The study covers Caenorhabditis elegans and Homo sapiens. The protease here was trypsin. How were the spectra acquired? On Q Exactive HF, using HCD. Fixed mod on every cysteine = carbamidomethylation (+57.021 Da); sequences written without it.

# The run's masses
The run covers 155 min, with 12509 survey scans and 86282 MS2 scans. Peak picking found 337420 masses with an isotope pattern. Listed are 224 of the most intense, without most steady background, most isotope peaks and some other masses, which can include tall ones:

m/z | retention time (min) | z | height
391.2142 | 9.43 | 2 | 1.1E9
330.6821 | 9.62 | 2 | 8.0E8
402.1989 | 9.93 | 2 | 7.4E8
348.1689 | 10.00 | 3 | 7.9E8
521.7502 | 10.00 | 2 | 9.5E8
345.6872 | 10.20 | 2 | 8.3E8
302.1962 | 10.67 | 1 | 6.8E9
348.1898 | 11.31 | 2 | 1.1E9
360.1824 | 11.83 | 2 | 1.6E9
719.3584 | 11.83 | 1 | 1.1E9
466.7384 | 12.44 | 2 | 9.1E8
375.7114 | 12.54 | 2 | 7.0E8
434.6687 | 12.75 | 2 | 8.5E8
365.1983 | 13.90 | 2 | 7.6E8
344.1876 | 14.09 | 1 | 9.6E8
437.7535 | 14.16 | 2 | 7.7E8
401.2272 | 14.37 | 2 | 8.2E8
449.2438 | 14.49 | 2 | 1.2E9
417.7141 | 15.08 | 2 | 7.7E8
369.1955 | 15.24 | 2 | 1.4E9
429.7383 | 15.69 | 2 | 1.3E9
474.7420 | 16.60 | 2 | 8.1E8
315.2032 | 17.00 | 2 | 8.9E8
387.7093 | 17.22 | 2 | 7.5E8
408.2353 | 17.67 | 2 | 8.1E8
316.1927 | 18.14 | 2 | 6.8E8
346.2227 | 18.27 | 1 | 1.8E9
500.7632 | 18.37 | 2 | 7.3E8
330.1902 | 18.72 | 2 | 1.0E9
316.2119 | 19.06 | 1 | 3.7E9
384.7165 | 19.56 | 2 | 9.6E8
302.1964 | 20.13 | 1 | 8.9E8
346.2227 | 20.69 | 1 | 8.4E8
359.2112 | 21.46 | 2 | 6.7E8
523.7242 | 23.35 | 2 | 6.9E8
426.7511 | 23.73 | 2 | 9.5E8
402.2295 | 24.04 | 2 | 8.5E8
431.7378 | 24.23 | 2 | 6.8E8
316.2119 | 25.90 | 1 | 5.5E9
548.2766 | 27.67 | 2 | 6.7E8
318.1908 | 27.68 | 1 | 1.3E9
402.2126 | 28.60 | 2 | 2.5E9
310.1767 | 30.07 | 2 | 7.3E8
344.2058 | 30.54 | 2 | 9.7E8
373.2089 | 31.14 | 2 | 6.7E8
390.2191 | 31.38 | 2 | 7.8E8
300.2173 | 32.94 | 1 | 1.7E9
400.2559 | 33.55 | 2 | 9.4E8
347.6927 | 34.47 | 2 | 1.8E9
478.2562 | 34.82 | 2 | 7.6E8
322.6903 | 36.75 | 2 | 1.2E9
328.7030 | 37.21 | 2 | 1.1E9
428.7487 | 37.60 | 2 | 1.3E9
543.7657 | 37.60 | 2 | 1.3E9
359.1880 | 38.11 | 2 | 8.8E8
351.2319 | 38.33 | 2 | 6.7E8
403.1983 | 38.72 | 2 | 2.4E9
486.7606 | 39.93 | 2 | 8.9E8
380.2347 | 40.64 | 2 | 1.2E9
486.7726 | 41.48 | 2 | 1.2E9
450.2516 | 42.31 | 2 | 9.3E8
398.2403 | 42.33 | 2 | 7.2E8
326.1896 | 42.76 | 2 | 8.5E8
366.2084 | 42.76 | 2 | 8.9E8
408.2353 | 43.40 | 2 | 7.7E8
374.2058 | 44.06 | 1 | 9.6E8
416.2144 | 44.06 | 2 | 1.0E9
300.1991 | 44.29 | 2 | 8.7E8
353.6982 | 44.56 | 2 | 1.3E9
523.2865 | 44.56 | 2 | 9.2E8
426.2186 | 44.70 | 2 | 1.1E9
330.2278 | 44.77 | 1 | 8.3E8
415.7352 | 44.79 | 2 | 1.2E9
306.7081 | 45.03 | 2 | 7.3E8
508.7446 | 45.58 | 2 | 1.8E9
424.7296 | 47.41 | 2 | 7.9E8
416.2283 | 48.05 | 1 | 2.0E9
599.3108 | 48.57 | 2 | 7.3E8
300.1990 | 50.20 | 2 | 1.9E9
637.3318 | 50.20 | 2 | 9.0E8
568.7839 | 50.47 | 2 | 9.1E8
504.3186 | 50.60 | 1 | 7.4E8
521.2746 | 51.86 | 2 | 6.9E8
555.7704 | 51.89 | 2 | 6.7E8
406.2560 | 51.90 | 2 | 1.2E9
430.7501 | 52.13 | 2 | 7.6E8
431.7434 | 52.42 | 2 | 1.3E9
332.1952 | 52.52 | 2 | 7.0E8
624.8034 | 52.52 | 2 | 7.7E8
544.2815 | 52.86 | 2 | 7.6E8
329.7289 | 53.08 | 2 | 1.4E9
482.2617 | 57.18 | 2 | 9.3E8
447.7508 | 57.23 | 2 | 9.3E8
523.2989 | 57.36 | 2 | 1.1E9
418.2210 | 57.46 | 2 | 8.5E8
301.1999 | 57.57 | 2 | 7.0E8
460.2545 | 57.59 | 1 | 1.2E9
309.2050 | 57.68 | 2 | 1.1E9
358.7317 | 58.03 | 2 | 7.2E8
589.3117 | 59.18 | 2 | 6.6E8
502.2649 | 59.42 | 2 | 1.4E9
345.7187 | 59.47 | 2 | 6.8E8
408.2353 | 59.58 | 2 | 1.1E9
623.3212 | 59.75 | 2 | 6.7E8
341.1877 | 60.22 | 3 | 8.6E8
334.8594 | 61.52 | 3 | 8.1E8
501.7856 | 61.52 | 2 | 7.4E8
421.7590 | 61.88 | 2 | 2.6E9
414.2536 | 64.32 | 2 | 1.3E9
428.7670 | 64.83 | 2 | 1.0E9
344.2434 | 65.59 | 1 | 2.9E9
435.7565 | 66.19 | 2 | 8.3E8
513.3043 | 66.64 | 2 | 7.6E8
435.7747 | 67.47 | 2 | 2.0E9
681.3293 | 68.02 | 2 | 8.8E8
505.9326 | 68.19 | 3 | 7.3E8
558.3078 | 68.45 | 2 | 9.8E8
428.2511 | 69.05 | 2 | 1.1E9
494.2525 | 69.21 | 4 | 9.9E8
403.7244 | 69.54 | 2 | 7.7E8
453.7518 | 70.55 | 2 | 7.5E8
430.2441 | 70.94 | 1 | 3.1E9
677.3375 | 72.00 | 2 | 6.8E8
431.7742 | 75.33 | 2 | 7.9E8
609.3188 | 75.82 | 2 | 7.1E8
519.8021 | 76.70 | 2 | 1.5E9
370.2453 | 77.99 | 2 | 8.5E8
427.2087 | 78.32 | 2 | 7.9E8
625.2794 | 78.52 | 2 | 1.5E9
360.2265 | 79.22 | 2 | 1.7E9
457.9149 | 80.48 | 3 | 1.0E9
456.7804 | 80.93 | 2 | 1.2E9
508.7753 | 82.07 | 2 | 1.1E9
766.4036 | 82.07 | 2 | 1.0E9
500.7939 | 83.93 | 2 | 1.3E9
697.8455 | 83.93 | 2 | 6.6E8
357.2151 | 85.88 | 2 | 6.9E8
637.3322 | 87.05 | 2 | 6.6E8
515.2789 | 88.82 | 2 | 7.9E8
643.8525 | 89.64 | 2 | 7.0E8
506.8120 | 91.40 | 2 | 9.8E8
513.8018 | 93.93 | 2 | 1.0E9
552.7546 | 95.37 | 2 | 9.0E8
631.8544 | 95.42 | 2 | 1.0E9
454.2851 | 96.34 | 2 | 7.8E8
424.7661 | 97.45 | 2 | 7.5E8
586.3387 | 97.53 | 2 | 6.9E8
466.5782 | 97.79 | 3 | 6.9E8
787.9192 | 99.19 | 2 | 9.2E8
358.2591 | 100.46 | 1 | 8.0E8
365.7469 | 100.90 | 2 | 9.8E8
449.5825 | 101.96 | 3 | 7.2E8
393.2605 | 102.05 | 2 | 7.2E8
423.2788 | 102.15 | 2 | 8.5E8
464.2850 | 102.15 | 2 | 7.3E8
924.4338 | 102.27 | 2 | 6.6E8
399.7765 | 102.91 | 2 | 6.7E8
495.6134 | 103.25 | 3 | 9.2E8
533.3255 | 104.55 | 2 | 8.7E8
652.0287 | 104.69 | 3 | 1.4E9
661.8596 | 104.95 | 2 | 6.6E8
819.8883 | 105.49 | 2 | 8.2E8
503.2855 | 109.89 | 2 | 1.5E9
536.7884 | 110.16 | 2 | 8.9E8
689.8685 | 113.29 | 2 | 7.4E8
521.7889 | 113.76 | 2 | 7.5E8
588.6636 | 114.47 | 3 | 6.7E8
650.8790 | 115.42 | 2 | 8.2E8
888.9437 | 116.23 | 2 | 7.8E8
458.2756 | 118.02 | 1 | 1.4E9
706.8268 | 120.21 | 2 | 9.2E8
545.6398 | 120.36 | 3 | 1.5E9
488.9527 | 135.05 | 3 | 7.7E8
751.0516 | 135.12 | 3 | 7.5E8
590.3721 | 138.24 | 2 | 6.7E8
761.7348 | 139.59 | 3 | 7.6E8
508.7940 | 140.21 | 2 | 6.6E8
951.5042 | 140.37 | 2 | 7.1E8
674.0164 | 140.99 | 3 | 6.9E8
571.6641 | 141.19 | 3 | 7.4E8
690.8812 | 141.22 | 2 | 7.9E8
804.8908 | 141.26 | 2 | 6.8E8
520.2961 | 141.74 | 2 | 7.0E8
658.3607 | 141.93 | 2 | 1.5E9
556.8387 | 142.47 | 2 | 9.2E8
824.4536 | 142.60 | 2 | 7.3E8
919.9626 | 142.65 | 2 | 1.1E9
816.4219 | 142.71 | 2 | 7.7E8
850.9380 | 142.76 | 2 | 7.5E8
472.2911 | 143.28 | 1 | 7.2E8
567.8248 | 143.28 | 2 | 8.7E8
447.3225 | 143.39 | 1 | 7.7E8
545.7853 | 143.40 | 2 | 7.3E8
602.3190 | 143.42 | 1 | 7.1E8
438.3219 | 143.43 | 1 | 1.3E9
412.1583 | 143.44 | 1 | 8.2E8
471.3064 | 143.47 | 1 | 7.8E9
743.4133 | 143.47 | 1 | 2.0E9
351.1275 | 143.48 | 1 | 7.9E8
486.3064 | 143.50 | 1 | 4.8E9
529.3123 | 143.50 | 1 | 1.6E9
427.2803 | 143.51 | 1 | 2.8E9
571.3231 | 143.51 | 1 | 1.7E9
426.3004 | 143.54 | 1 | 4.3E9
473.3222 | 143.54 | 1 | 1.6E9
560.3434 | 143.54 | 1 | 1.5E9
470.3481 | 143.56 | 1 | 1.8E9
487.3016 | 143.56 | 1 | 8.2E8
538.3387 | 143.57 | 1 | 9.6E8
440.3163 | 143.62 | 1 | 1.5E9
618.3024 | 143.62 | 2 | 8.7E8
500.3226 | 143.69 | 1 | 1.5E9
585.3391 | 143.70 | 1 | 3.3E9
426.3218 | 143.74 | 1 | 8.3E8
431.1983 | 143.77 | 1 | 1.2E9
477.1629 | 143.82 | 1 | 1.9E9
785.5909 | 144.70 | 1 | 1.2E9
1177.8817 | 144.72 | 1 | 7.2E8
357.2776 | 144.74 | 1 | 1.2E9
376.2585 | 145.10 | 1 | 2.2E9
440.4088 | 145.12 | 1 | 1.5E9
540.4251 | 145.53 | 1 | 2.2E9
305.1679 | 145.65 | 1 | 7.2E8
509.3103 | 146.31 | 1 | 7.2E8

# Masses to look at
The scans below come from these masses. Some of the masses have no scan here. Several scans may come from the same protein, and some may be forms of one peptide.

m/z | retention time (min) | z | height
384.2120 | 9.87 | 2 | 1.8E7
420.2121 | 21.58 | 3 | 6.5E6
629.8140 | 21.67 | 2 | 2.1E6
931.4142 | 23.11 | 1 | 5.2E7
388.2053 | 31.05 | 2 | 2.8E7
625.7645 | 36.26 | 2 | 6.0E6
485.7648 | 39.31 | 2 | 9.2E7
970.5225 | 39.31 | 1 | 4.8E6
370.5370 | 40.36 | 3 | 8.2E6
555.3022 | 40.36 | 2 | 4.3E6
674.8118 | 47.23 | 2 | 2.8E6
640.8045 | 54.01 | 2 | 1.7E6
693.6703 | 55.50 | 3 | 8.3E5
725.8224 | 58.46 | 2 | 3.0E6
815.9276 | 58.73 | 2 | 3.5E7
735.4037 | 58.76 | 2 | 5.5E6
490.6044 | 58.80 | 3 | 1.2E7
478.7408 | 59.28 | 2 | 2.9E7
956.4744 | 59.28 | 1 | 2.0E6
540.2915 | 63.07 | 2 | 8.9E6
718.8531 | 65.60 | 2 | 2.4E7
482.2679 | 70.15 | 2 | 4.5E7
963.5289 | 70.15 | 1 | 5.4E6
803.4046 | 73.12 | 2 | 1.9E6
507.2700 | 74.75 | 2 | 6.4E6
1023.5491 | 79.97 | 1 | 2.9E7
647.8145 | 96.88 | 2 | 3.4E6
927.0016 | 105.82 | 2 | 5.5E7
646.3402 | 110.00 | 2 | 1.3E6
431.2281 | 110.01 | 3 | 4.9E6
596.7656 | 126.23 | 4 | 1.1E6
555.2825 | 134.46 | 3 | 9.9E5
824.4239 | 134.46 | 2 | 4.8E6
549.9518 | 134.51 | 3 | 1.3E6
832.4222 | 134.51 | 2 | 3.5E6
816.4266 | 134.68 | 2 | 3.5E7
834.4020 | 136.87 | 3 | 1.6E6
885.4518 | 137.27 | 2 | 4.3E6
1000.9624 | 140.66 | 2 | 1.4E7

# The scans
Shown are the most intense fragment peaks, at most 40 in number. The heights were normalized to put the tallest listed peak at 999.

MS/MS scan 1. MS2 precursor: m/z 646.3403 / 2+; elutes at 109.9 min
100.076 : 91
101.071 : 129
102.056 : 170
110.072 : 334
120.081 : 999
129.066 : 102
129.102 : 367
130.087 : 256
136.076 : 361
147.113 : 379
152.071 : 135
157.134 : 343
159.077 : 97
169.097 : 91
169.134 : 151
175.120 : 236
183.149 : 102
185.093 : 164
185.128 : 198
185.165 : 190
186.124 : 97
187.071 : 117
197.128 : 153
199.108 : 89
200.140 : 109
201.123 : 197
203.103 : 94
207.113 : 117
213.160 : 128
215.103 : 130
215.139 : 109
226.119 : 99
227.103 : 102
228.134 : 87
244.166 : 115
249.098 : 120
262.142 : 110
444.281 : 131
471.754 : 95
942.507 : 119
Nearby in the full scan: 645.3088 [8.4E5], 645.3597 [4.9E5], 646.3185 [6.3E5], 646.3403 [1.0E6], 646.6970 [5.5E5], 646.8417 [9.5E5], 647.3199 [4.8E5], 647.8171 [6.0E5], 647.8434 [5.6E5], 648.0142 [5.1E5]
Candidate sequences:
1. TTFPVDSIFHK - 90%
Interpreted peaks: y1 (147.113), y8 (942.507), y8++ (471.754), b2 (203.103), y1-H2O (129.102), y1-NH3 (130.087), b2-H2O (185.093), H immonium (110.072), F immonium (120.081)

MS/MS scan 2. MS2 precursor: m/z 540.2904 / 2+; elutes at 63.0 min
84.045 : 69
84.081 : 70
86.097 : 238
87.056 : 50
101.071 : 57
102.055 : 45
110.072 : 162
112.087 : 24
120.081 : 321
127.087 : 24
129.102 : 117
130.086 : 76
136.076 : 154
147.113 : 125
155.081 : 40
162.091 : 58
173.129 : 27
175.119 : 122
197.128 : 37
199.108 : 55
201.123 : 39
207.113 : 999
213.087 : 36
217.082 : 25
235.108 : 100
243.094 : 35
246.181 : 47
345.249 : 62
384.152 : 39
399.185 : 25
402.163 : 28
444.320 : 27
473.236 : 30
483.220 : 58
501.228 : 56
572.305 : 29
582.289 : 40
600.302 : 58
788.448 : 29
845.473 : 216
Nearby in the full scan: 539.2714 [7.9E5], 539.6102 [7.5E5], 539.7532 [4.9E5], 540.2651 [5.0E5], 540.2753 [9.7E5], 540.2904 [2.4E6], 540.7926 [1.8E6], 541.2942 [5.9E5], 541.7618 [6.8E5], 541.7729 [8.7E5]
Candidate sequences: not identified

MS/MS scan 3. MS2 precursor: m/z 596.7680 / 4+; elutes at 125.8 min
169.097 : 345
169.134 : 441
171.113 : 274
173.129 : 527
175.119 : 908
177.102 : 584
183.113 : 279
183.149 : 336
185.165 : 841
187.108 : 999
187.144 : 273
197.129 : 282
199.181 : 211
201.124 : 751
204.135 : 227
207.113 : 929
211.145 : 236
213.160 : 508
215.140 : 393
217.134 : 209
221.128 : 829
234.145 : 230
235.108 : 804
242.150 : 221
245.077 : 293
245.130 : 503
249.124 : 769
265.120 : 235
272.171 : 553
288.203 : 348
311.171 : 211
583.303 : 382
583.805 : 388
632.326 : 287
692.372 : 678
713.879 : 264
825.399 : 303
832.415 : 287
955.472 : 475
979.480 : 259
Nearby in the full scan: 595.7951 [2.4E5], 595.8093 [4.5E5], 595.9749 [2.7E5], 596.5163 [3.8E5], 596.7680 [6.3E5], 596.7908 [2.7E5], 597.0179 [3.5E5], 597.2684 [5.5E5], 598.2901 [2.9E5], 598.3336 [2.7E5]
Candidate sequences: unassigned

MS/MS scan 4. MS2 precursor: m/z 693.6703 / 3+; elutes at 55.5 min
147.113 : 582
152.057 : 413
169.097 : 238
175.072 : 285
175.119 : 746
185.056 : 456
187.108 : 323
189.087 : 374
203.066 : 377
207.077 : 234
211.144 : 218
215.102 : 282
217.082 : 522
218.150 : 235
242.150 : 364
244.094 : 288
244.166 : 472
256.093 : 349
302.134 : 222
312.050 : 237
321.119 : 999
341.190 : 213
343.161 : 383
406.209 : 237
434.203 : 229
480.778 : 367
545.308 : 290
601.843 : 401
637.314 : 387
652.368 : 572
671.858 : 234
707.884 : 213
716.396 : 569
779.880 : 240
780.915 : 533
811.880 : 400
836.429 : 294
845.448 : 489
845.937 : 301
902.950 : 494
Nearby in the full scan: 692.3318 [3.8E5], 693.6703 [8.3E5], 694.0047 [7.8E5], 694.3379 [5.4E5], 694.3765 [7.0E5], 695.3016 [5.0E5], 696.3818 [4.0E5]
Candidate sequences:
1. DSADEEQTLEAGPVARPHR via the M+1 peak - 99%
Interpreted peaks: y1 (175.119), y9++ (480.778), y10++ (545.308), y11++ (601.843), y12++ (652.368), y13++ (716.396), y14++ (780.915), y15++ (845.448), y16++ (902.950), b2 (203.066), y13-NH3++ (707.884), y15-H2O++ (836.429), b2-H2O (185.056), b3-H2O (256.093), a2 (175.072)

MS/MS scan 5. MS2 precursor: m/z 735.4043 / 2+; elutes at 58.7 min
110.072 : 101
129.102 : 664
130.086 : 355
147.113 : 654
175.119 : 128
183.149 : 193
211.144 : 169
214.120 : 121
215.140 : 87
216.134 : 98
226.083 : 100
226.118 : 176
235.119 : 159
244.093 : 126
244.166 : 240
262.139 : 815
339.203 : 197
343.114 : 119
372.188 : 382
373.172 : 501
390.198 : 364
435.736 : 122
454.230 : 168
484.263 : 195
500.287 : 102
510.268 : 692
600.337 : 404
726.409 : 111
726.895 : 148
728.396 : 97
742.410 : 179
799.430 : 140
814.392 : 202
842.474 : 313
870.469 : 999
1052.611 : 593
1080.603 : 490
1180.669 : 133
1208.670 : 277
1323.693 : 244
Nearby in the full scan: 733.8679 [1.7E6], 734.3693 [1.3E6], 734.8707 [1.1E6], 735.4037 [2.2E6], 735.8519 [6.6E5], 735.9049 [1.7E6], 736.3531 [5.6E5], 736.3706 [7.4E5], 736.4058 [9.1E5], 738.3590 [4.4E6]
Candidate sequences:
1. LTERLEGAPIQDK - 99%
Interpreted peaks: y1 (147.113), y2 (262.139), y3 (390.198), y5 (600.337), y7 (728.396), b2 (215.140), b4 (500.287), b6 (742.410), b7 (799.430), b8 (870.469), b8++ (435.736), b9++ (484.263), b10 (1080.603), b11 (1208.670), b12 (1323.693), y1-H2O (129.102), y1-NH3 (130.086), y3-H2O (372.188), y3-NH3 (373.172), a8 (842.474), a10 (1052.611), a11 (1180.669), p-NH3++ (726.895), PI-CO internal (183.149), PI internal (211.144), GAP internal (226.118), QD internal (244.093), PIQ internal (339.203), PIQD internal (454.230)

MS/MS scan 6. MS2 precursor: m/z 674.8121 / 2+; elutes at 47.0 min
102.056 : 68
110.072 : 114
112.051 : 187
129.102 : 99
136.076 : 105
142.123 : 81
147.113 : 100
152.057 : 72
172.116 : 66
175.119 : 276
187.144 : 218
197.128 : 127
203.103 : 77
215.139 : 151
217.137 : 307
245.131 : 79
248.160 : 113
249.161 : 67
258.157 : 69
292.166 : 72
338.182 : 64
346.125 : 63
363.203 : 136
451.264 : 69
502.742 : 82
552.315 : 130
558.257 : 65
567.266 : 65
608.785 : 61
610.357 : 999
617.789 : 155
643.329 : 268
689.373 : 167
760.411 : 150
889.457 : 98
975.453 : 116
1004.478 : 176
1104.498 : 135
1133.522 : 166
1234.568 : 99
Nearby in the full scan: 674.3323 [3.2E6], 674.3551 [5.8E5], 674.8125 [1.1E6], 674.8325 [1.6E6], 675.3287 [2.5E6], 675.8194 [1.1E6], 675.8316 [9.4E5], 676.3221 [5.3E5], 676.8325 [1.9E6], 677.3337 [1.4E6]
Candidate sequences:
1. MLEGNSEENGLR - 90%
Interpreted peaks: y1 (175.119), y9 (975.453), y10 (1104.498), b2 (245.131), a2 (217.137), E immonium (102.056)
Another precursor seems to contribute: ITEDEAHTLYR/2 at m/z 674.33, with b2 (215.139), y2 (338.182), y3 (451.264), y4 (552.315), y5 (689.373), y6 (760.411), y7 (889.457), y8 (1004.478), y9 (1133.522), y10 (1234.568)

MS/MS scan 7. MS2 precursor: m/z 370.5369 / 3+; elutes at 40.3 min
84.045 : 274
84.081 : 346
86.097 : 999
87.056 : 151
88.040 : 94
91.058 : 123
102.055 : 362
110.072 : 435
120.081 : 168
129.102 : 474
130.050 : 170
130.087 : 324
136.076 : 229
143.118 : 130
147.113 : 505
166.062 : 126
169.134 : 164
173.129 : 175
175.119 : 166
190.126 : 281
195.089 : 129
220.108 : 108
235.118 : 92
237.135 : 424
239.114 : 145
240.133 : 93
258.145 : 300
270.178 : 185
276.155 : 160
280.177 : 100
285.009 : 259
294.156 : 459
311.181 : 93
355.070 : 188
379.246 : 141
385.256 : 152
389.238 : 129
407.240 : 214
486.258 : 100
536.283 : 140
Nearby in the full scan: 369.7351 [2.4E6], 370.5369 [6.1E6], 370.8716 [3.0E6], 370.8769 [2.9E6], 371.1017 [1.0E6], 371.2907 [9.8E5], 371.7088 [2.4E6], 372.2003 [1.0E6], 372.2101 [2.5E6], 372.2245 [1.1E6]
Candidate sequences:
1. VHGIEANLEK - 99%
Interpreted peaks: y1 (147.113), y2 (276.155), y3 (389.238), b2 (237.135), b3 (294.156), b4 (407.240), b5 (536.283), y1-H2O (129.102), y1-NH3 (130.087), y2-H2O (258.145), y4-NH3 (486.258), a4 (379.246), HG internal (195.089), E-H2O immonium (84.045), K-NH3 immonium (84.081), L/I immonium (86.097), N immonium (87.056), E immonium (102.055), H immonium (110.072)

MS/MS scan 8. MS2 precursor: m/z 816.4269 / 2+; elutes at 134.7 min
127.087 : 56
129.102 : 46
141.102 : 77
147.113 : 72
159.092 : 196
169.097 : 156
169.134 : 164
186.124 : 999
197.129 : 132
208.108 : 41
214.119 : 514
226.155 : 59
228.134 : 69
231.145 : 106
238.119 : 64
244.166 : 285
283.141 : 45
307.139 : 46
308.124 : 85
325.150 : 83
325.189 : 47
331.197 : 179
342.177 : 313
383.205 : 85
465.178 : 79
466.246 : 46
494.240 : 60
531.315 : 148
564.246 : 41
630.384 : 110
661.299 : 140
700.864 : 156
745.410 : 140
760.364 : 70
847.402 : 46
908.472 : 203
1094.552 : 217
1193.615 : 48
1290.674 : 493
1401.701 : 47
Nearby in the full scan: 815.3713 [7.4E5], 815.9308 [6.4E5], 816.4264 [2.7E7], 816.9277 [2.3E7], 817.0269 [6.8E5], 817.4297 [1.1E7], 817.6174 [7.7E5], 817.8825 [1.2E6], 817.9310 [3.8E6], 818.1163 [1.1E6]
Candidate sequences:
1. NVQPVWYDVSLSPK - 99%
Interpreted peaks: y1 (147.113), y2 (244.166), y3 (331.197), y5 (531.315), y6 (630.384), y7 (745.410), y8 (908.472), y9 (1094.552), y10 (1193.615), y11 (1290.674), b2 (214.119), b3 (342.177), y1-H2O (129.102), y2-H2O (226.155), y12-NH3 (1401.701), y12-H2O++ (700.864), b3-NH3 (325.150), a2 (186.124), PV-CO internal (169.134), PV internal (197.129), VQ internal (228.134), VQP internal (325.189), PVW internal (383.205), WYD internal (465.178), VWYD internal (564.246), PVWYD internal (661.299), PVWYDV internal (760.364), W immonium (159.092)

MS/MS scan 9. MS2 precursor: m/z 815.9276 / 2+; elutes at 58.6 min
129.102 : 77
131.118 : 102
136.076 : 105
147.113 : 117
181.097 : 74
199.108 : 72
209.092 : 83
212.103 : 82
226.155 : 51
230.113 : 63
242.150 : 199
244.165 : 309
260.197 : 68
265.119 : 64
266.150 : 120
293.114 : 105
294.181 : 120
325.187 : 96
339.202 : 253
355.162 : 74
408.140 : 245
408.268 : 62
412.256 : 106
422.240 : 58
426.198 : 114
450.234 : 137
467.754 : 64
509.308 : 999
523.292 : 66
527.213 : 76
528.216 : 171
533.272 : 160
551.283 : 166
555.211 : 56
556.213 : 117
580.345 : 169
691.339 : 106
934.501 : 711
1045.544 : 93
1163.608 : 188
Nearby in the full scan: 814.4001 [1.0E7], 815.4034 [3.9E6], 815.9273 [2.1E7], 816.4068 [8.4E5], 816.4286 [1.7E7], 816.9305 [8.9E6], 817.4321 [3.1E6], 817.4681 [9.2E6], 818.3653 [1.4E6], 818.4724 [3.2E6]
Candidate sequences:
1. EPLQTQPQEAPPAPK - 99%
Interpreted peaks: y1 (147.113), y2 (244.165), y4 (412.256), y5 (509.308), y6 (580.345), y9 (934.501), y9++ (467.754), y11 (1163.608), y1-H2O (129.102), y2-H2O (226.155), b2-H2O (209.092), b4-H2O (450.234), b5-H2O (551.283), a2 (199.108), QT-H2O internal (212.103), QT internal (230.113), LQ internal (242.150), APP internal (266.150), PLQ internal (339.202), PQE internal (355.162), PQEA internal (426.198)

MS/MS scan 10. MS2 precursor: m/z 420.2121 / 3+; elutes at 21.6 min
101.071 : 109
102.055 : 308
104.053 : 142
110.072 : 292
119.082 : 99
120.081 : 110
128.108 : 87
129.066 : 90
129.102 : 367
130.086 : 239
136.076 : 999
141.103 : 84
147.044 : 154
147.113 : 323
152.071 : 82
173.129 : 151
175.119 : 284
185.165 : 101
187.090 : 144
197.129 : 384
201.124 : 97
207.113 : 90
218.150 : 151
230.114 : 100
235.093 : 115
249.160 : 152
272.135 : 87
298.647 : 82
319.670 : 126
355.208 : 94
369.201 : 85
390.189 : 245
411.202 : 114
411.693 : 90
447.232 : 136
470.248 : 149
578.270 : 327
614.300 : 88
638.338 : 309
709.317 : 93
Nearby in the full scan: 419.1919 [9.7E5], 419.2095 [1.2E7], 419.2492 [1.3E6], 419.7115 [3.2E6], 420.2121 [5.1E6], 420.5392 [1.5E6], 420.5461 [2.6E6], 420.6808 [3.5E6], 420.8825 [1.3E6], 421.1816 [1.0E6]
Candidate sequences:
1. VTQYEPATGHR - 99%
Interpreted peaks: y1 (175.119), y3 (369.201), y4 (470.248), y6 (638.338), y6++ (319.670), b2 (201.124), a2 (173.129), ATG internal (230.114), Q immonium (101.071), E immonium (102.055), H immonium (110.072), Y immonium (136.076)

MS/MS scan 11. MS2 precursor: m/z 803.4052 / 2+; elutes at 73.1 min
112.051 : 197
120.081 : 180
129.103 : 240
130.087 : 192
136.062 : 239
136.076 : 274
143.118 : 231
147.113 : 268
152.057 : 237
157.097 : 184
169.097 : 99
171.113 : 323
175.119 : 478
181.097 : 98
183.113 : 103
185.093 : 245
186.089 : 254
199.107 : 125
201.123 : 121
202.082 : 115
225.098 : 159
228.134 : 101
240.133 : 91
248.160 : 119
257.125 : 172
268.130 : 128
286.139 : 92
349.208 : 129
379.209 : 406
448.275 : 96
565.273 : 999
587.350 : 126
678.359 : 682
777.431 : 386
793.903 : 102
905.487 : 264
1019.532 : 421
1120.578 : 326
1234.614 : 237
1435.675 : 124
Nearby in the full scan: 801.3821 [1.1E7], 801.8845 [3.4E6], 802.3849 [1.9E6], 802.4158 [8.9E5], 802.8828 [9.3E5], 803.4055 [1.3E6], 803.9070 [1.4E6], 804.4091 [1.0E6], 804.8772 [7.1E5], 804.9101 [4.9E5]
Candidate sequences:
1. VASNNTNQVIGEGFR - 99%
Interpreted peaks: y1 (175.119), y3 (379.209), y5 (565.273), y6 (678.359), y7 (777.431), y8 (905.487), y9 (1019.532), y10 (1120.578), y11 (1234.614), b2 (171.113), b3-H2O (240.133), a2 (143.118), SN internal (202.082), QV internal (228.134), F immonium (120.081)

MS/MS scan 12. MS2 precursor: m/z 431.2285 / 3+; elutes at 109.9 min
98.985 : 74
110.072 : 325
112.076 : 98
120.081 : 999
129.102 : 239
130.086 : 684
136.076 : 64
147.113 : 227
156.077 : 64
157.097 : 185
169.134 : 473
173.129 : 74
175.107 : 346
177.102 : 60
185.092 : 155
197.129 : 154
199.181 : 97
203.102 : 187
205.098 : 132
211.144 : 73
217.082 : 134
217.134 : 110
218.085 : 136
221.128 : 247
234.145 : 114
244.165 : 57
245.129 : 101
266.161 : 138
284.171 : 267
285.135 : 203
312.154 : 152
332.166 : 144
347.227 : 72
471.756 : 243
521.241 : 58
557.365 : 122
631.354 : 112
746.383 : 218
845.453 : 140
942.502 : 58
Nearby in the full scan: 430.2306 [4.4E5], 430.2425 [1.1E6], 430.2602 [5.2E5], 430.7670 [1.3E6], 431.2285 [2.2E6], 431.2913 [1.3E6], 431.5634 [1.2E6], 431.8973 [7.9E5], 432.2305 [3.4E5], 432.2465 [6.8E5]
The same neutral mass as scan 1, in a different charge state and at about the same time. The peaks in common include that scan's b2, y1, y8 and y8++.
Candidate sequences:
1. TTFPVDSIFHK - 99%
Interpreted peaks: y1 (147.113), y2 (284.171), y5 (631.354), y6 (746.383), y7 (845.453), y8 (942.502), y8++ (471.756), b2 (203.102), y1-H2O (129.102), y1-NH3 (130.086), y2-H2O (266.161), b2-H2O (185.092), a2 (175.107), PV-CO internal (169.134), PV internal (197.129), FP-CO internal (217.134), FP internal (245.129), FH internal (285.135), PVD internal (312.154), H immonium (110.072), F immonium (120.081)

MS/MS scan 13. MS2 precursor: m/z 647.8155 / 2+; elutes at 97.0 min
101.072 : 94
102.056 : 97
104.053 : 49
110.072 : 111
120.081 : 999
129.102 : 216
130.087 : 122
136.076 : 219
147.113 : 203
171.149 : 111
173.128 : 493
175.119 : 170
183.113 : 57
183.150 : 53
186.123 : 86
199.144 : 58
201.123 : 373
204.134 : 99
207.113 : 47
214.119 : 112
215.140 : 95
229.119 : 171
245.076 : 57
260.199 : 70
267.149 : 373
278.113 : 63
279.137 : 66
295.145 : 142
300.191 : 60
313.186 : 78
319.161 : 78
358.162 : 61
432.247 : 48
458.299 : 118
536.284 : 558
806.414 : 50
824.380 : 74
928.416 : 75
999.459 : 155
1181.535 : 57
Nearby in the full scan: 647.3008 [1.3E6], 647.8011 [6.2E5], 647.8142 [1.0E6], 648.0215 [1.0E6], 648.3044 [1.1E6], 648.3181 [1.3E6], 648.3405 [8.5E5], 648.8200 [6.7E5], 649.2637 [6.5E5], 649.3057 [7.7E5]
Candidate sequences:
1. IN[Deamidated]ELNDYLDGK - 99%
Interpreted peaks: y1 (147.113), y2 (204.134), y3 (319.161), y4 (432.247), y7 (824.380), y10 (1181.535), b2 (229.119), b3 (358.162), y1-H2O (129.102), y1-NH3 (130.087), y2-H2O (186.123), a2 (201.123), E immonium (102.056), Y immonium (136.076)

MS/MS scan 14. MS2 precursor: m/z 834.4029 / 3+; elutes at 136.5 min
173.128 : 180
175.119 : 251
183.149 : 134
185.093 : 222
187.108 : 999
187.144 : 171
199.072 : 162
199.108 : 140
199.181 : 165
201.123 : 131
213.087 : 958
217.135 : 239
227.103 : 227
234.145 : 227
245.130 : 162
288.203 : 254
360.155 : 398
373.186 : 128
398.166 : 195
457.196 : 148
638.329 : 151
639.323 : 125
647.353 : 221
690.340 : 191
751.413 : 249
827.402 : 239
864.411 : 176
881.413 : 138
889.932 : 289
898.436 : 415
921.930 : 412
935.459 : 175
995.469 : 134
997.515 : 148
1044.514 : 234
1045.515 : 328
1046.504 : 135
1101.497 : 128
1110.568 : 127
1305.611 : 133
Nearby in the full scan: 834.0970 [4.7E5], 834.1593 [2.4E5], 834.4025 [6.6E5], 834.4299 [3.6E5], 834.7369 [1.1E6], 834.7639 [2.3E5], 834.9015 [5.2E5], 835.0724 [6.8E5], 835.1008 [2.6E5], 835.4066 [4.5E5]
Candidate sequences:
1. SVLPDFPETEEM[Oxidation]LVAHNDNLSK - 90%
Interpreted peaks: y2 (234.145), y6 (690.340), y7 (827.402), y8 (898.436), y9 (997.515), y16++ (921.930), y17++ (995.469), y19++ (1101.497), b2 (187.108), y8-NH3 (881.413), y15-H2O++ (864.411), y16-CH4SO++ (889.932), PDF internal (360.155), PETE internal (457.196)

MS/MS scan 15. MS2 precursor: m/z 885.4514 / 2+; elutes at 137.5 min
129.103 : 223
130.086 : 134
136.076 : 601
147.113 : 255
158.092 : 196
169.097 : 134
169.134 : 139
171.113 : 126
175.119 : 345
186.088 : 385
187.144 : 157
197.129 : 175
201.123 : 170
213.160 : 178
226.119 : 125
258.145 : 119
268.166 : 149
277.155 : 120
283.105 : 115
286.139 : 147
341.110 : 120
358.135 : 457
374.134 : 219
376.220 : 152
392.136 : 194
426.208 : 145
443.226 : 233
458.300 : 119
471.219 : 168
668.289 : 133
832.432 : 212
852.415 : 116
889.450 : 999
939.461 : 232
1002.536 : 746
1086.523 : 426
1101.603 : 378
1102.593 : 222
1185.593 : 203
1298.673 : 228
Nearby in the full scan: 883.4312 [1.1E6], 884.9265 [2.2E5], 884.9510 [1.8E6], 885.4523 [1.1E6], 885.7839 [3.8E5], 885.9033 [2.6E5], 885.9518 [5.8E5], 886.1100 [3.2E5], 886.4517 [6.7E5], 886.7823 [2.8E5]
Candidate sequences:
1. NADGILVFSTNNFASAK via the M+1 peak - 99%
Interpreted peaks: y1 (147.113), y4 (376.220), y8 (852.415), y9 (939.461), y10 (1086.523), y11 (1185.593), y12 (1298.673), b2 (186.088), b4 (358.135), b5 (471.219), y1-H2O (129.103), y1-NH3 (130.086), y2-NH3 (201.123), b3-H2O (283.105), b4-NH3 (341.110), a2 (158.092), a5 (443.226), DGI internal (286.139)

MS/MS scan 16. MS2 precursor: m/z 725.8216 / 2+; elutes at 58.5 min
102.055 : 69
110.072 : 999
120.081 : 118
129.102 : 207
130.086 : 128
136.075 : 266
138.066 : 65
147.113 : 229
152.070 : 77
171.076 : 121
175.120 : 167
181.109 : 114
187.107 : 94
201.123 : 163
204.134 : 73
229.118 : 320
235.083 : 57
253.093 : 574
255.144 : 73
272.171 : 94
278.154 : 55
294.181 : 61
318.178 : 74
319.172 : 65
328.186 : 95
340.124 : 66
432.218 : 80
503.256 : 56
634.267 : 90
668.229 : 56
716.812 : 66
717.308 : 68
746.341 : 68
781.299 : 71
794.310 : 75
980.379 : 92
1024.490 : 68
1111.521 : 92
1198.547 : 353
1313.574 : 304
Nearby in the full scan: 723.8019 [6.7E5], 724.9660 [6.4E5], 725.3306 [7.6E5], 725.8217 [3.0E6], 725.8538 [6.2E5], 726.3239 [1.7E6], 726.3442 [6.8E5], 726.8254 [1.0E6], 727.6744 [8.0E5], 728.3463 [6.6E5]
Candidate sequences:
1. HDSSNEFQSFPR - 99%
Interpreted peaks: y1 (175.120), y2 (272.171), y8 (1024.490), y9 (1111.521), y10 (1198.547), y11 (1313.574), b2 (253.093), b3 (340.124), y2-NH3 (255.144), b2-H2O (235.083), p-H2O++ (716.812), p-NH3++ (717.308), E immonium (102.055), H immonium (110.072), F immonium (120.081)

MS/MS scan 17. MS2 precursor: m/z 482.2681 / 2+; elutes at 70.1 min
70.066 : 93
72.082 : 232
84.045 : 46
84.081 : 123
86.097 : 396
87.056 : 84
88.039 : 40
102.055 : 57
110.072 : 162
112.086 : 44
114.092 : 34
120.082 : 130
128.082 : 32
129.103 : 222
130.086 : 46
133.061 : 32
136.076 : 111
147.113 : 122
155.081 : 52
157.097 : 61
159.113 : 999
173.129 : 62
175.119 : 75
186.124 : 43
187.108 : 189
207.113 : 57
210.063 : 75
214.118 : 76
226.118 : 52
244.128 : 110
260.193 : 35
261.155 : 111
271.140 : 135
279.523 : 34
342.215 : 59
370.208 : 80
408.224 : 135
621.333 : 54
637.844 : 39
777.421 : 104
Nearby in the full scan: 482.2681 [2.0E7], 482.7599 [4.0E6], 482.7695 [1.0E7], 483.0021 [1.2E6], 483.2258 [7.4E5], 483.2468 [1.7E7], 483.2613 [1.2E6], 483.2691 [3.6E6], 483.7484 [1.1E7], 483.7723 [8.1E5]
Candidate sequences:
1. SVGVNVFNK - 99%
Interpreted peaks: y1 (147.113), y2 (261.155), y3 (408.224), y5 (621.333), y7 (777.421), b2 (187.108), b3 (244.128), y1-H2O (129.103), y1-NH3 (130.086), b3-H2O (226.118), a2 (159.113), VG internal (157.097), VN-CO internal (186.124), VN internal (214.118), GVN internal (271.140), VGVN internal (370.208), V immonium (72.082), K-NH3 immonium (84.081), N immonium (87.056), F immonium (120.082)

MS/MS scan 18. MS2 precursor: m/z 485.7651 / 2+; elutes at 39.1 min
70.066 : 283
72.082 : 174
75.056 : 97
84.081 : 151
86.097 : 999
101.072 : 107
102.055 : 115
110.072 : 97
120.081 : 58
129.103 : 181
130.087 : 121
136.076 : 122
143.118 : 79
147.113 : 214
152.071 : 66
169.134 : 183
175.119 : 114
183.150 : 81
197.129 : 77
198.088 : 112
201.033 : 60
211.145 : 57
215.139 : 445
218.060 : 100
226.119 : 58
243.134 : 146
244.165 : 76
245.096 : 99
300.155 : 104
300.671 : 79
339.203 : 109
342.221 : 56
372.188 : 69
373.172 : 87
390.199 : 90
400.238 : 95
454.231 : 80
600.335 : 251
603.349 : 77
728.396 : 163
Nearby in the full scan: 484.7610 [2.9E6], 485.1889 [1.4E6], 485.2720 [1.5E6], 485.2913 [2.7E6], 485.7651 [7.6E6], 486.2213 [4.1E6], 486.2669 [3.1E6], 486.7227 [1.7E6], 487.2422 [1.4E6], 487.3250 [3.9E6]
Against scan 5, the neutral mass is about 499.28 Da lighter. Recurring here: that scan's y1, y3, y5 and y7. Moved by the same mass: scan 5's b6 to 243.134 (b2 here), b7 to 300.155 (b3 here).
Candidate sequences:
1. LEGAPIQDK - 99%
Interpreted peaks: y1 (147.113), y3 (390.199), y5 (600.335), y5++ (300.671), y7 (728.396), b2 (243.134), b3 (300.155), y1-H2O (129.103), y1-NH3 (130.087), y3-H2O (372.188), y3-NH3 (373.172), a2 (215.139), PI-CO internal (183.150), PI internal (211.145), GAP internal (226.119), PIQ internal (339.203), PIQD internal (454.231), P immonium (70.066), K-NH3 immonium (84.081), L/I immonium (86.097), Q immonium (101.072), E immonium (102.055)

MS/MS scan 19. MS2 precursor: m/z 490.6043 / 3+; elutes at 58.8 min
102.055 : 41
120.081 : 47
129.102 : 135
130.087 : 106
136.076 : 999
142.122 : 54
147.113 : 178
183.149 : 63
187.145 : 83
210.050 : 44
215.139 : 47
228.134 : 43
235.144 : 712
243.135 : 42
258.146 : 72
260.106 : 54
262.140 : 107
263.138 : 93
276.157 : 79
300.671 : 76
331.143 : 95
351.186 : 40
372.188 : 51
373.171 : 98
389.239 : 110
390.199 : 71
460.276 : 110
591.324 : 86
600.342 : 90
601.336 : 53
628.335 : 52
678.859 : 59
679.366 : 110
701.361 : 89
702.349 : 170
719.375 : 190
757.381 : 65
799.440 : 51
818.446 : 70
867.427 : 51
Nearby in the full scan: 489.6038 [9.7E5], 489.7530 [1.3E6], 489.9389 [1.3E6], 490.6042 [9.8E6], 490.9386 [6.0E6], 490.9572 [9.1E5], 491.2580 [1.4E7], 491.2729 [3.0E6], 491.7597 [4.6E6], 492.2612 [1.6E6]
Same neutral mass as scan 5, at another charge and at about the same time. The peaks in common include scan 5's b2, y1, y2, y3 and y5.
Candidate sequences:
1. LTERLEGAPIQDK - 99%
Interpreted peaks: y1 (147.113), y2 (262.140), y3 (390.199), y5 (600.342), y5++ (300.671), y11++ (628.335), y12++ (678.859), b2 (215.139), y1-H2O (129.102), y1-NH3 (130.087), y3-H2O (372.188), y3-NH3 (373.171), a2 (187.145), E immonium (102.055)

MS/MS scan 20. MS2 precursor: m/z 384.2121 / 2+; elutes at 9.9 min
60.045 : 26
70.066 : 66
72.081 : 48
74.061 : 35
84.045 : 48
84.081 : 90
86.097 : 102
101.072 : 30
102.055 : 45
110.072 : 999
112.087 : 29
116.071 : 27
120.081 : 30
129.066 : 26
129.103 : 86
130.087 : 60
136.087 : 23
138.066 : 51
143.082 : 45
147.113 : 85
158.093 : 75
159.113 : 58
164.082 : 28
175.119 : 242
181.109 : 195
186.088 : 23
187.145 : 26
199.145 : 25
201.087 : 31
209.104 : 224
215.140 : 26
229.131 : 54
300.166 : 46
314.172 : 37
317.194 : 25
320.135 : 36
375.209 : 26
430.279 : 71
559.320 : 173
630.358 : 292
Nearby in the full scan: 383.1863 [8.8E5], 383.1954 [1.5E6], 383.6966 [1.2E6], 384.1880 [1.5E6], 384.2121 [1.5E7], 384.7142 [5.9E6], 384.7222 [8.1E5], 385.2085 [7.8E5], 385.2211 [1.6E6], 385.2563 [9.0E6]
Candidate sequences:
1. HAELAAR - 99%
Interpreted peaks: y1 (175.119), y3 (317.194), y4 (430.279), y5 (559.320), y6 (630.358), b2 (209.104), y1-NH3 (158.093), y2-NH3 (229.131), y3-NH3 (300.166), b3-H2O (320.135), a2 (181.109), p-H2O++ (375.209), AA internal (143.082), AE internal (201.087), AEL internal (314.172), E-H2O immonium (84.045), L/I immonium (86.097), E immonium (102.055), H immonium (110.072), R-NH3 immonium (112.087)

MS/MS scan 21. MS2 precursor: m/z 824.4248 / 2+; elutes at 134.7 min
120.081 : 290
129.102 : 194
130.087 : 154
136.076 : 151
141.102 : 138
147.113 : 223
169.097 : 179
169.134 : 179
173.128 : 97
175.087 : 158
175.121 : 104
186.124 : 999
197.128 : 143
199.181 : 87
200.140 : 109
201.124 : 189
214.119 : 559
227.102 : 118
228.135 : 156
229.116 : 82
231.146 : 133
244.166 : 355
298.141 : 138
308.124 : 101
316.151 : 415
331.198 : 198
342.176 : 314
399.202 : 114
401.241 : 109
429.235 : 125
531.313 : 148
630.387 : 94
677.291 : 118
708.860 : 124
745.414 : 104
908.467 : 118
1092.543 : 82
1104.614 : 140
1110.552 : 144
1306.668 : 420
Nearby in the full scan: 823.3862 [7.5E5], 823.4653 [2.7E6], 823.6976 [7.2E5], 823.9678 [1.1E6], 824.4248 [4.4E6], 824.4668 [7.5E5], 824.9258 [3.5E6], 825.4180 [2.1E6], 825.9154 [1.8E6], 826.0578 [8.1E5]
Compared with scan 8, the neutral mass is about 16.00 Da heavier. Shared peaks include that scan's b3, y1, y2, y3, y5, y6, y7 and y8. Shifted by that mass: that scan's y9 to 1110.552, y11 to 1306.668.
Candidate sequences:
1. NVQPVW[Oxidation]YDVSLSPK - 90%
Interpreted peaks: y1 (147.113), y2 (244.166), y3 (331.198), y5 (531.313), y6 (630.387), y7 (745.414), y8 (908.467), y9 (1110.552), y11 (1306.668), b2 (214.119), b3 (342.176), y1-H2O (129.102), y1-NH3 (130.087), y9-H2O (1092.543), y12-H2O++ (708.860), a2 (186.124), PV-CO internal (169.134), SL-CO internal (173.128), PV internal (197.128), VQ-CO internal (200.140), SL internal (201.124), VQ internal (228.135), PVW[Oxidation] internal (399.202), PVW[Oxidation]YD internal (677.291), Y immonium (136.076)

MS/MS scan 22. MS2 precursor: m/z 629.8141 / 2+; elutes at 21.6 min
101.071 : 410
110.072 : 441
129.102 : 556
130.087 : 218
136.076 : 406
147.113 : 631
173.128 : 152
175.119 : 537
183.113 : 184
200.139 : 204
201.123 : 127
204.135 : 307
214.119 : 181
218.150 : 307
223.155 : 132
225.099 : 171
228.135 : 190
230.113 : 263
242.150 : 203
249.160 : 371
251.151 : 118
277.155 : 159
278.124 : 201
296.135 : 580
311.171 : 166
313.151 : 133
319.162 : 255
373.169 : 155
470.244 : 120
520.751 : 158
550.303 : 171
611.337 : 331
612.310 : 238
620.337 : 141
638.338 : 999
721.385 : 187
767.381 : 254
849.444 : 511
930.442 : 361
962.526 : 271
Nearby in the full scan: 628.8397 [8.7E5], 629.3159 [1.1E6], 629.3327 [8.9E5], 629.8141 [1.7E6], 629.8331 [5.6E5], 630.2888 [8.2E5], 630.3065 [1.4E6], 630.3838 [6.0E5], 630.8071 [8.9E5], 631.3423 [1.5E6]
Same neutral mass as scan 10, at another charge and at about the same time. Shared peaks include scan 10's b2, y1, y4 and y6.
Candidate sequences:
1. VTQYEPATGHR - 99%
Interpreted peaks: y1 (175.119), y4 (470.244), y6 (638.338), y7 (767.381), y8 (930.442), b2 (201.123), y9-H2O++ (520.751), b2-H2O (183.113), b3-H2O (311.171), a2 (173.128), ATG internal (230.113), TGH-H2O internal (278.124), TGH internal (296.135), Q immonium (101.071), H immonium (110.072), Y immonium (136.076)

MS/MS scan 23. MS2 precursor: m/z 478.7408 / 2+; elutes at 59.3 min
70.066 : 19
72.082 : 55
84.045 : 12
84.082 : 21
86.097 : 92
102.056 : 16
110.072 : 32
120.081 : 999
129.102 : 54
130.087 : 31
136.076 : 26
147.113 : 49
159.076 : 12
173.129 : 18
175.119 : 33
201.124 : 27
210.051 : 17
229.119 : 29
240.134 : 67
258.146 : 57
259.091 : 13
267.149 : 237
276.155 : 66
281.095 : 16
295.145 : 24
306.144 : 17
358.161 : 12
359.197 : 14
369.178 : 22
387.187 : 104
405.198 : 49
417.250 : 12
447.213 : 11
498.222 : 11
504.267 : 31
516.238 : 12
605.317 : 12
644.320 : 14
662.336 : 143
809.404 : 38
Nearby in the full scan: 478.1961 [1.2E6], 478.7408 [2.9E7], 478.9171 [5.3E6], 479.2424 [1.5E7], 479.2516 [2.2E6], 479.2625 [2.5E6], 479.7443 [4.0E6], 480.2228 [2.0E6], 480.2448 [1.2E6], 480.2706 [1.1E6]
Candidate sequences:
1. FFGTVEEK - 99%
Interpreted peaks: y1 (147.113), y2 (276.155), y3 (405.198), y4 (504.267), y5 (605.317), y6 (662.336), y7 (809.404), b2 (295.145), y1-H2O (129.102), y1-NH3 (130.087), y2-H2O (258.146), y3-H2O (387.187), y6-H2O (644.320), a2 (267.149), GT internal (159.076), TV-CO internal (173.129), TV internal (201.124), VE internal (229.119), EE internal (259.091), FGT internal (306.144), VEE internal (358.161), V immonium (72.082), E-H2O immonium (84.045), K-NH3 immonium (84.082), E immonium (102.056), F immonium (120.081)

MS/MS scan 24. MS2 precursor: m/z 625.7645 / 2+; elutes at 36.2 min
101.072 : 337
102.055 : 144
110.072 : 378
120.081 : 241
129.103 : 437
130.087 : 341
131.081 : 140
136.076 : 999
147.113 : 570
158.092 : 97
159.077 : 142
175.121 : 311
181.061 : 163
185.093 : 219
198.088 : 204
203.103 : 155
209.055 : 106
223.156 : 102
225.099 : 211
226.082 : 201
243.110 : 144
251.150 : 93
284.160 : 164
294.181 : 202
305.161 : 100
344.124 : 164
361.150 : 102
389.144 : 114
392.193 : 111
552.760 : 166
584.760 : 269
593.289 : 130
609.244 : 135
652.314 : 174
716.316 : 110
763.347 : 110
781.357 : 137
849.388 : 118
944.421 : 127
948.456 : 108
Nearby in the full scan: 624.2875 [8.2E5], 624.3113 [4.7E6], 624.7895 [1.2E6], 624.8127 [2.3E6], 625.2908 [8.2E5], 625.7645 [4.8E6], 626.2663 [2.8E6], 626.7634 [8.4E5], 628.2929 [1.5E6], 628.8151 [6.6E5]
Candidate sequences:
1. QNYEM[Oxidation]M[Oxidation]QFK - 99%
Interpreted peaks: y1 (147.113), y2 (294.181), y5 (716.316), b2 (243.110), y1-H2O (129.103), y1-NH3 (130.087), y5-CH4SO (652.314), y6-CH4SO (781.357), y7-CH4SO (944.421), b2-H2O (225.099), b2-NH3 (226.082), b3-NH3 (389.144), a1 (101.072), E immonium (102.055), F immonium (120.081), Y immonium (136.076)

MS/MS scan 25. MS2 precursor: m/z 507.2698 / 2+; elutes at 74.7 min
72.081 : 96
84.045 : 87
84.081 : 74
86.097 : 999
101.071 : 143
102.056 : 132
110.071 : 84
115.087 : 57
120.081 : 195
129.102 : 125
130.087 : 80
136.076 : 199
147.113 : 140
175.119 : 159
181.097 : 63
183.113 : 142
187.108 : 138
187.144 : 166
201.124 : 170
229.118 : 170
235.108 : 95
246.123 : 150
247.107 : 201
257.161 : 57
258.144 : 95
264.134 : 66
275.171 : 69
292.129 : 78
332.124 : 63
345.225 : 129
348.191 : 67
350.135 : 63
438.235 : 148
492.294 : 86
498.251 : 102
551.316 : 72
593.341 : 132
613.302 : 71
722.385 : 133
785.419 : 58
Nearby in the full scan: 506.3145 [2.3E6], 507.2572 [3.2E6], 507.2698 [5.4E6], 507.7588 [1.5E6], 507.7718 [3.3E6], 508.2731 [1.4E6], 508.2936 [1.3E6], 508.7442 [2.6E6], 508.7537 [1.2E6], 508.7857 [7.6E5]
Candidate sequences:
1. LN[Deamidated]SFIYQK - 98%
Interpreted peaks: y1 (147.113), y2 (275.171), y3 (438.235), y4 (551.316), y6 (785.419), b2 (229.118), y1-H2O (129.102), y1-NH3 (130.087), y2-H2O (257.161), y2-NH3 (258.144), a2 (201.124), SF internal (235.108), YQ-CO internal (264.134), YQ internal (292.129), N[Deamidated]SF-H2O internal (332.124), SFI internal (348.191), N[Deamidated]SF internal (350.135), Q-NH3 immonium (84.045), K-NH3 immonium (84.081), L/I immonium (86.097), Q immonium (101.071), F immonium (120.081), Y immonium (136.076)

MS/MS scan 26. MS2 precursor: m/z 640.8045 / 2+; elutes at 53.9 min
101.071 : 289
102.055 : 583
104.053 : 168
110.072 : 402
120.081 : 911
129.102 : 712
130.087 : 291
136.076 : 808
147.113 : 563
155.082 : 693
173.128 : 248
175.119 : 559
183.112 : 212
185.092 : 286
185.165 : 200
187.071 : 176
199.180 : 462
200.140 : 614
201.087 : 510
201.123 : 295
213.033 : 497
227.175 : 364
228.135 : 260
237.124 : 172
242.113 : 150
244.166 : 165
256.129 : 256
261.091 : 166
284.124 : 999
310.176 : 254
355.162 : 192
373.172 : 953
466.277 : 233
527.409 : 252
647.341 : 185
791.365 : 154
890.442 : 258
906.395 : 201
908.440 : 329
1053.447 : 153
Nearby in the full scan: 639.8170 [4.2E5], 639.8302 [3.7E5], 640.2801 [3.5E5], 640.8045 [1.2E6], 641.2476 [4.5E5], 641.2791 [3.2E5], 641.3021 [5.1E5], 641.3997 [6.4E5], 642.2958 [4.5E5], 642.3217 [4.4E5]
Candidate sequences:
1. KFEEISSSPGEA - 60%
Interpreted peaks: y4 (373.172), b5 (647.341), b8 (908.440), y2-H2O (201.087), y4-H2O (355.162), b8-H2O (890.442), SPG internal (242.113), PGE internal (284.124), E immonium (102.055), F immonium (120.081)

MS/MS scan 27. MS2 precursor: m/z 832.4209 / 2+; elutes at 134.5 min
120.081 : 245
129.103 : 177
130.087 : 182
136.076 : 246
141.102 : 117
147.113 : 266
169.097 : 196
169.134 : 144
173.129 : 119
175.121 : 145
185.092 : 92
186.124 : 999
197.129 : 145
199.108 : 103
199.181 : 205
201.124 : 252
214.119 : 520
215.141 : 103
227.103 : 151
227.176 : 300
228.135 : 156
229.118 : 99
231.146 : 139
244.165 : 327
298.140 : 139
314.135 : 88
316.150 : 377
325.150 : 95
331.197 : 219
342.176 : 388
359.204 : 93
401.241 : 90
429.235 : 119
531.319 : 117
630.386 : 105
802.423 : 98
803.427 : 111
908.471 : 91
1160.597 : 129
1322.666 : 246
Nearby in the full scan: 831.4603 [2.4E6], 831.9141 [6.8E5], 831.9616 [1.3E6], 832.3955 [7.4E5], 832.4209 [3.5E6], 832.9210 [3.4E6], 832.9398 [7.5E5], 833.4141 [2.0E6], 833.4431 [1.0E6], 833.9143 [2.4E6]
Relative to scan 8, the neutral mass is about 31.99 Da heavier. Recurring here: scan 8's b2, b3, y1, y2, y3, y5, y6 and y8. Shifted by that mass: that scan's y11 to 1322.666.
Candidate sequences:
1. NVQPVW[Dioxidation]YDVSLSPK - 85%
Interpreted peaks: y1 (147.113), y2 (244.165), y3 (331.197), y5 (531.319), y6 (630.386), y8 (908.471), y11 (1322.666), b2 (214.119), b3 (342.176), y1-H2O (129.103), y1-NH3 (130.087), b3-NH3 (325.150), a2 (186.124), PV-CO internal (169.134), SL-CO internal (173.129), SP internal (185.092), PV internal (197.129), SL internal (201.124), VQ internal (228.135), Y immonium (136.076)

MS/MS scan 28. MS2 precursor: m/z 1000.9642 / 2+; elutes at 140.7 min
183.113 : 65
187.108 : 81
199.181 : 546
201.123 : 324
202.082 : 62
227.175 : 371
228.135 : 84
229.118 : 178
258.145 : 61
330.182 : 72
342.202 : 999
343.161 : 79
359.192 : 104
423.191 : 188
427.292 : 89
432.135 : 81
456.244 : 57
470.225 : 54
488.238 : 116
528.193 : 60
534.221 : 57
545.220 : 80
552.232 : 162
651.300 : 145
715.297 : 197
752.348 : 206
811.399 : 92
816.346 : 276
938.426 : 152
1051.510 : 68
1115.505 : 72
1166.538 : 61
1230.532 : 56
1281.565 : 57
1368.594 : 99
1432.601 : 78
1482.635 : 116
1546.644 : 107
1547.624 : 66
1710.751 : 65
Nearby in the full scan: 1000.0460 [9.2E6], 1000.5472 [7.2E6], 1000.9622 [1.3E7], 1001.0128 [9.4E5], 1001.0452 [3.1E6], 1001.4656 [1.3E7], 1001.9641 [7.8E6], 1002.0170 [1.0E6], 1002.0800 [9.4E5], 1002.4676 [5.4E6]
Candidate sequences:
1. ILDINSDDLWTYEM[Oxidation]EK - 99%
Interpreted peaks: y3 (423.191), y4 (552.232), y5 (715.297), y6 (816.346), y8 (1115.505), y9 (1230.532), y11 (1432.601), y12 (1546.644), b2 (227.175), b3 (342.202), y2-H2O (258.145), y3-CH4SO (359.192), y4-CH4SO (488.238), y4-H2O (534.221), y5-CH4SO (651.300), y6-CH4SO (752.348), y7-CH4SO (938.426), y8-CH4SO (1051.510), y9-CH4SO (1166.538), y10-CH4SO (1281.565), y11-CH4SO (1368.594), y12-CH4SO (1482.635), y14-CH4SO (1710.751), a2 (199.181), LD-CO internal (201.123), NS internal (202.082), IN internal (228.135), LD internal (229.118), DIN internal (343.161), NSDD internal (432.135), LDIN internal (456.244)

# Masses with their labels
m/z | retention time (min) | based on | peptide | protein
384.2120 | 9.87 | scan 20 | HAELAAR | ifa-3
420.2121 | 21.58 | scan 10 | VTQYEPATGHR | Restriction endonuclease (Q20990)
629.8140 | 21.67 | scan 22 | VTQYEPATGHR | Restriction endonuclease (Q20990)
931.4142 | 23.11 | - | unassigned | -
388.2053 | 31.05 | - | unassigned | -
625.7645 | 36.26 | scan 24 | QNYEM[Oxidation]M[Oxidation]QFK | AC3.5
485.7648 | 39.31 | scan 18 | LEGAPIQDK | AC3.5
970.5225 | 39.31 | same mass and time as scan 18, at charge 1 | LEGAPIQDK | AC3.5
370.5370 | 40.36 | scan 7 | VHGIEANLEK | Restriction endonuclease (Q20990)
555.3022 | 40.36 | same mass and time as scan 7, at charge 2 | VHGIEANLEK | Restriction endonuclease (Q20990)
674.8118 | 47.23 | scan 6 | MLEGNSEENGLR | ifa-3
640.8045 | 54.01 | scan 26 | KFEEISSSPGEA (uncertain) | AC3.5, if the peptide is right
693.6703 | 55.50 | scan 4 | DSADEEQTLEAGPVARPHR via the M+1 peak | tgn-38
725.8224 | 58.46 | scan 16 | HDSSNEFQSFPR | tgn-38
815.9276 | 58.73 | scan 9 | EPLQTQPQEAPPAPK | AC3.5
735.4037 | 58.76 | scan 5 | LTERLEGAPIQDK | AC3.5
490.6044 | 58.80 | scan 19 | LTERLEGAPIQDK | AC3.5
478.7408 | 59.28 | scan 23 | FFGTVEEK | Restriction endonuclease (Q20990)
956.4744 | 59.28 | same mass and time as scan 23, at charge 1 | FFGTVEEK | Restriction endonuclease (Q20990)
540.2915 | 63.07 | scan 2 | unassigned | -
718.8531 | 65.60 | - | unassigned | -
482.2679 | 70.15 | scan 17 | SVGVNVFNK | AC3.5
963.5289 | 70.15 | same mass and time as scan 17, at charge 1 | SVGVNVFNK | AC3.5
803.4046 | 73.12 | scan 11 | VASNNTNQVIGEGFR | Restriction endonuclease (Q20990)
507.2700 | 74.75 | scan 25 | LN[Deamidated]SFIYQK | AC3.5
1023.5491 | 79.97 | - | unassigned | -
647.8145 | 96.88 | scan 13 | IN[Deamidated]ELNDYLDGK | AC3.5
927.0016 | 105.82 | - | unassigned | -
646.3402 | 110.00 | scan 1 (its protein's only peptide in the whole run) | TTFPVDSIFHK | Potassium channel tetramerisation-type BTB domain-containing protein (Q9N5S5) (rests on one peptide)
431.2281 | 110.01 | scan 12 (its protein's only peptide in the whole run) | TTFPVDSIFHK | Potassium channel tetramerisation-type BTB domain-containing protein (Q9N5S5) (rests on one peptide)
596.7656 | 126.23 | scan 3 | unassigned | -
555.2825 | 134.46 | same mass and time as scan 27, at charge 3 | NVQPVW[Dioxidation]YDVSLSPK | AC3.5
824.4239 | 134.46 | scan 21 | NVQPVW[Oxidation]YDVSLSPK | AC3.5
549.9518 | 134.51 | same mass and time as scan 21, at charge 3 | NVQPVW[Oxidation]YDVSLSPK | AC3.5
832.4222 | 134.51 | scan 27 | NVQPVW[Dioxidation]YDVSLSPK | AC3.5
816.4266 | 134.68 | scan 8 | NVQPVWYDVSLSPK | AC3.5
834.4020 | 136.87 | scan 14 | SVLPDFPETEEM[Oxidation]LVAHNDNLSK | F59G1.3
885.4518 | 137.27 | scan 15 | NADGILVFSTNNFASAK via the M+1 peak | Restriction endonuclease (Q20990)
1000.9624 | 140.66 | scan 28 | ILDINSDDLWTYEM[Oxidation]EK | AC3.5

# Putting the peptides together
- Scans 4 and 16: 2 peptides of Trans-Golgi network integral membrane protein 2 (tgn-38, G5EFW0). These scans cover residues 225-255 of its 324 residues.
- Scans 5, 8, 9, 13, 17, 18, 19, 21, 24, 25, 27 and 28: 9 peptides of Aminopeptidase-like protein AC3.5 (AC3.5, Q17405). These scans cover residues 43-57, 104-112, 159-172, 532-547, 593-601, 813-833 and 1063-1073 of its 1090 residues. Scan 26 may belong here too.
- Scans 6 and 20: 2 peptides of Intermediate filament protein ifa-3 (ifa-3, Q21065). These scans cover residues 343-349 and 416-427 of its 581 residues.
- Scans 7, 10, 11, 15, 22 and 23: 5 peptides of Restriction endonuclease (CELE_F58F9.3, Q20990). These scans cover residues 84-110, 141-148, 156-170 and 264-274 of its 322 residues.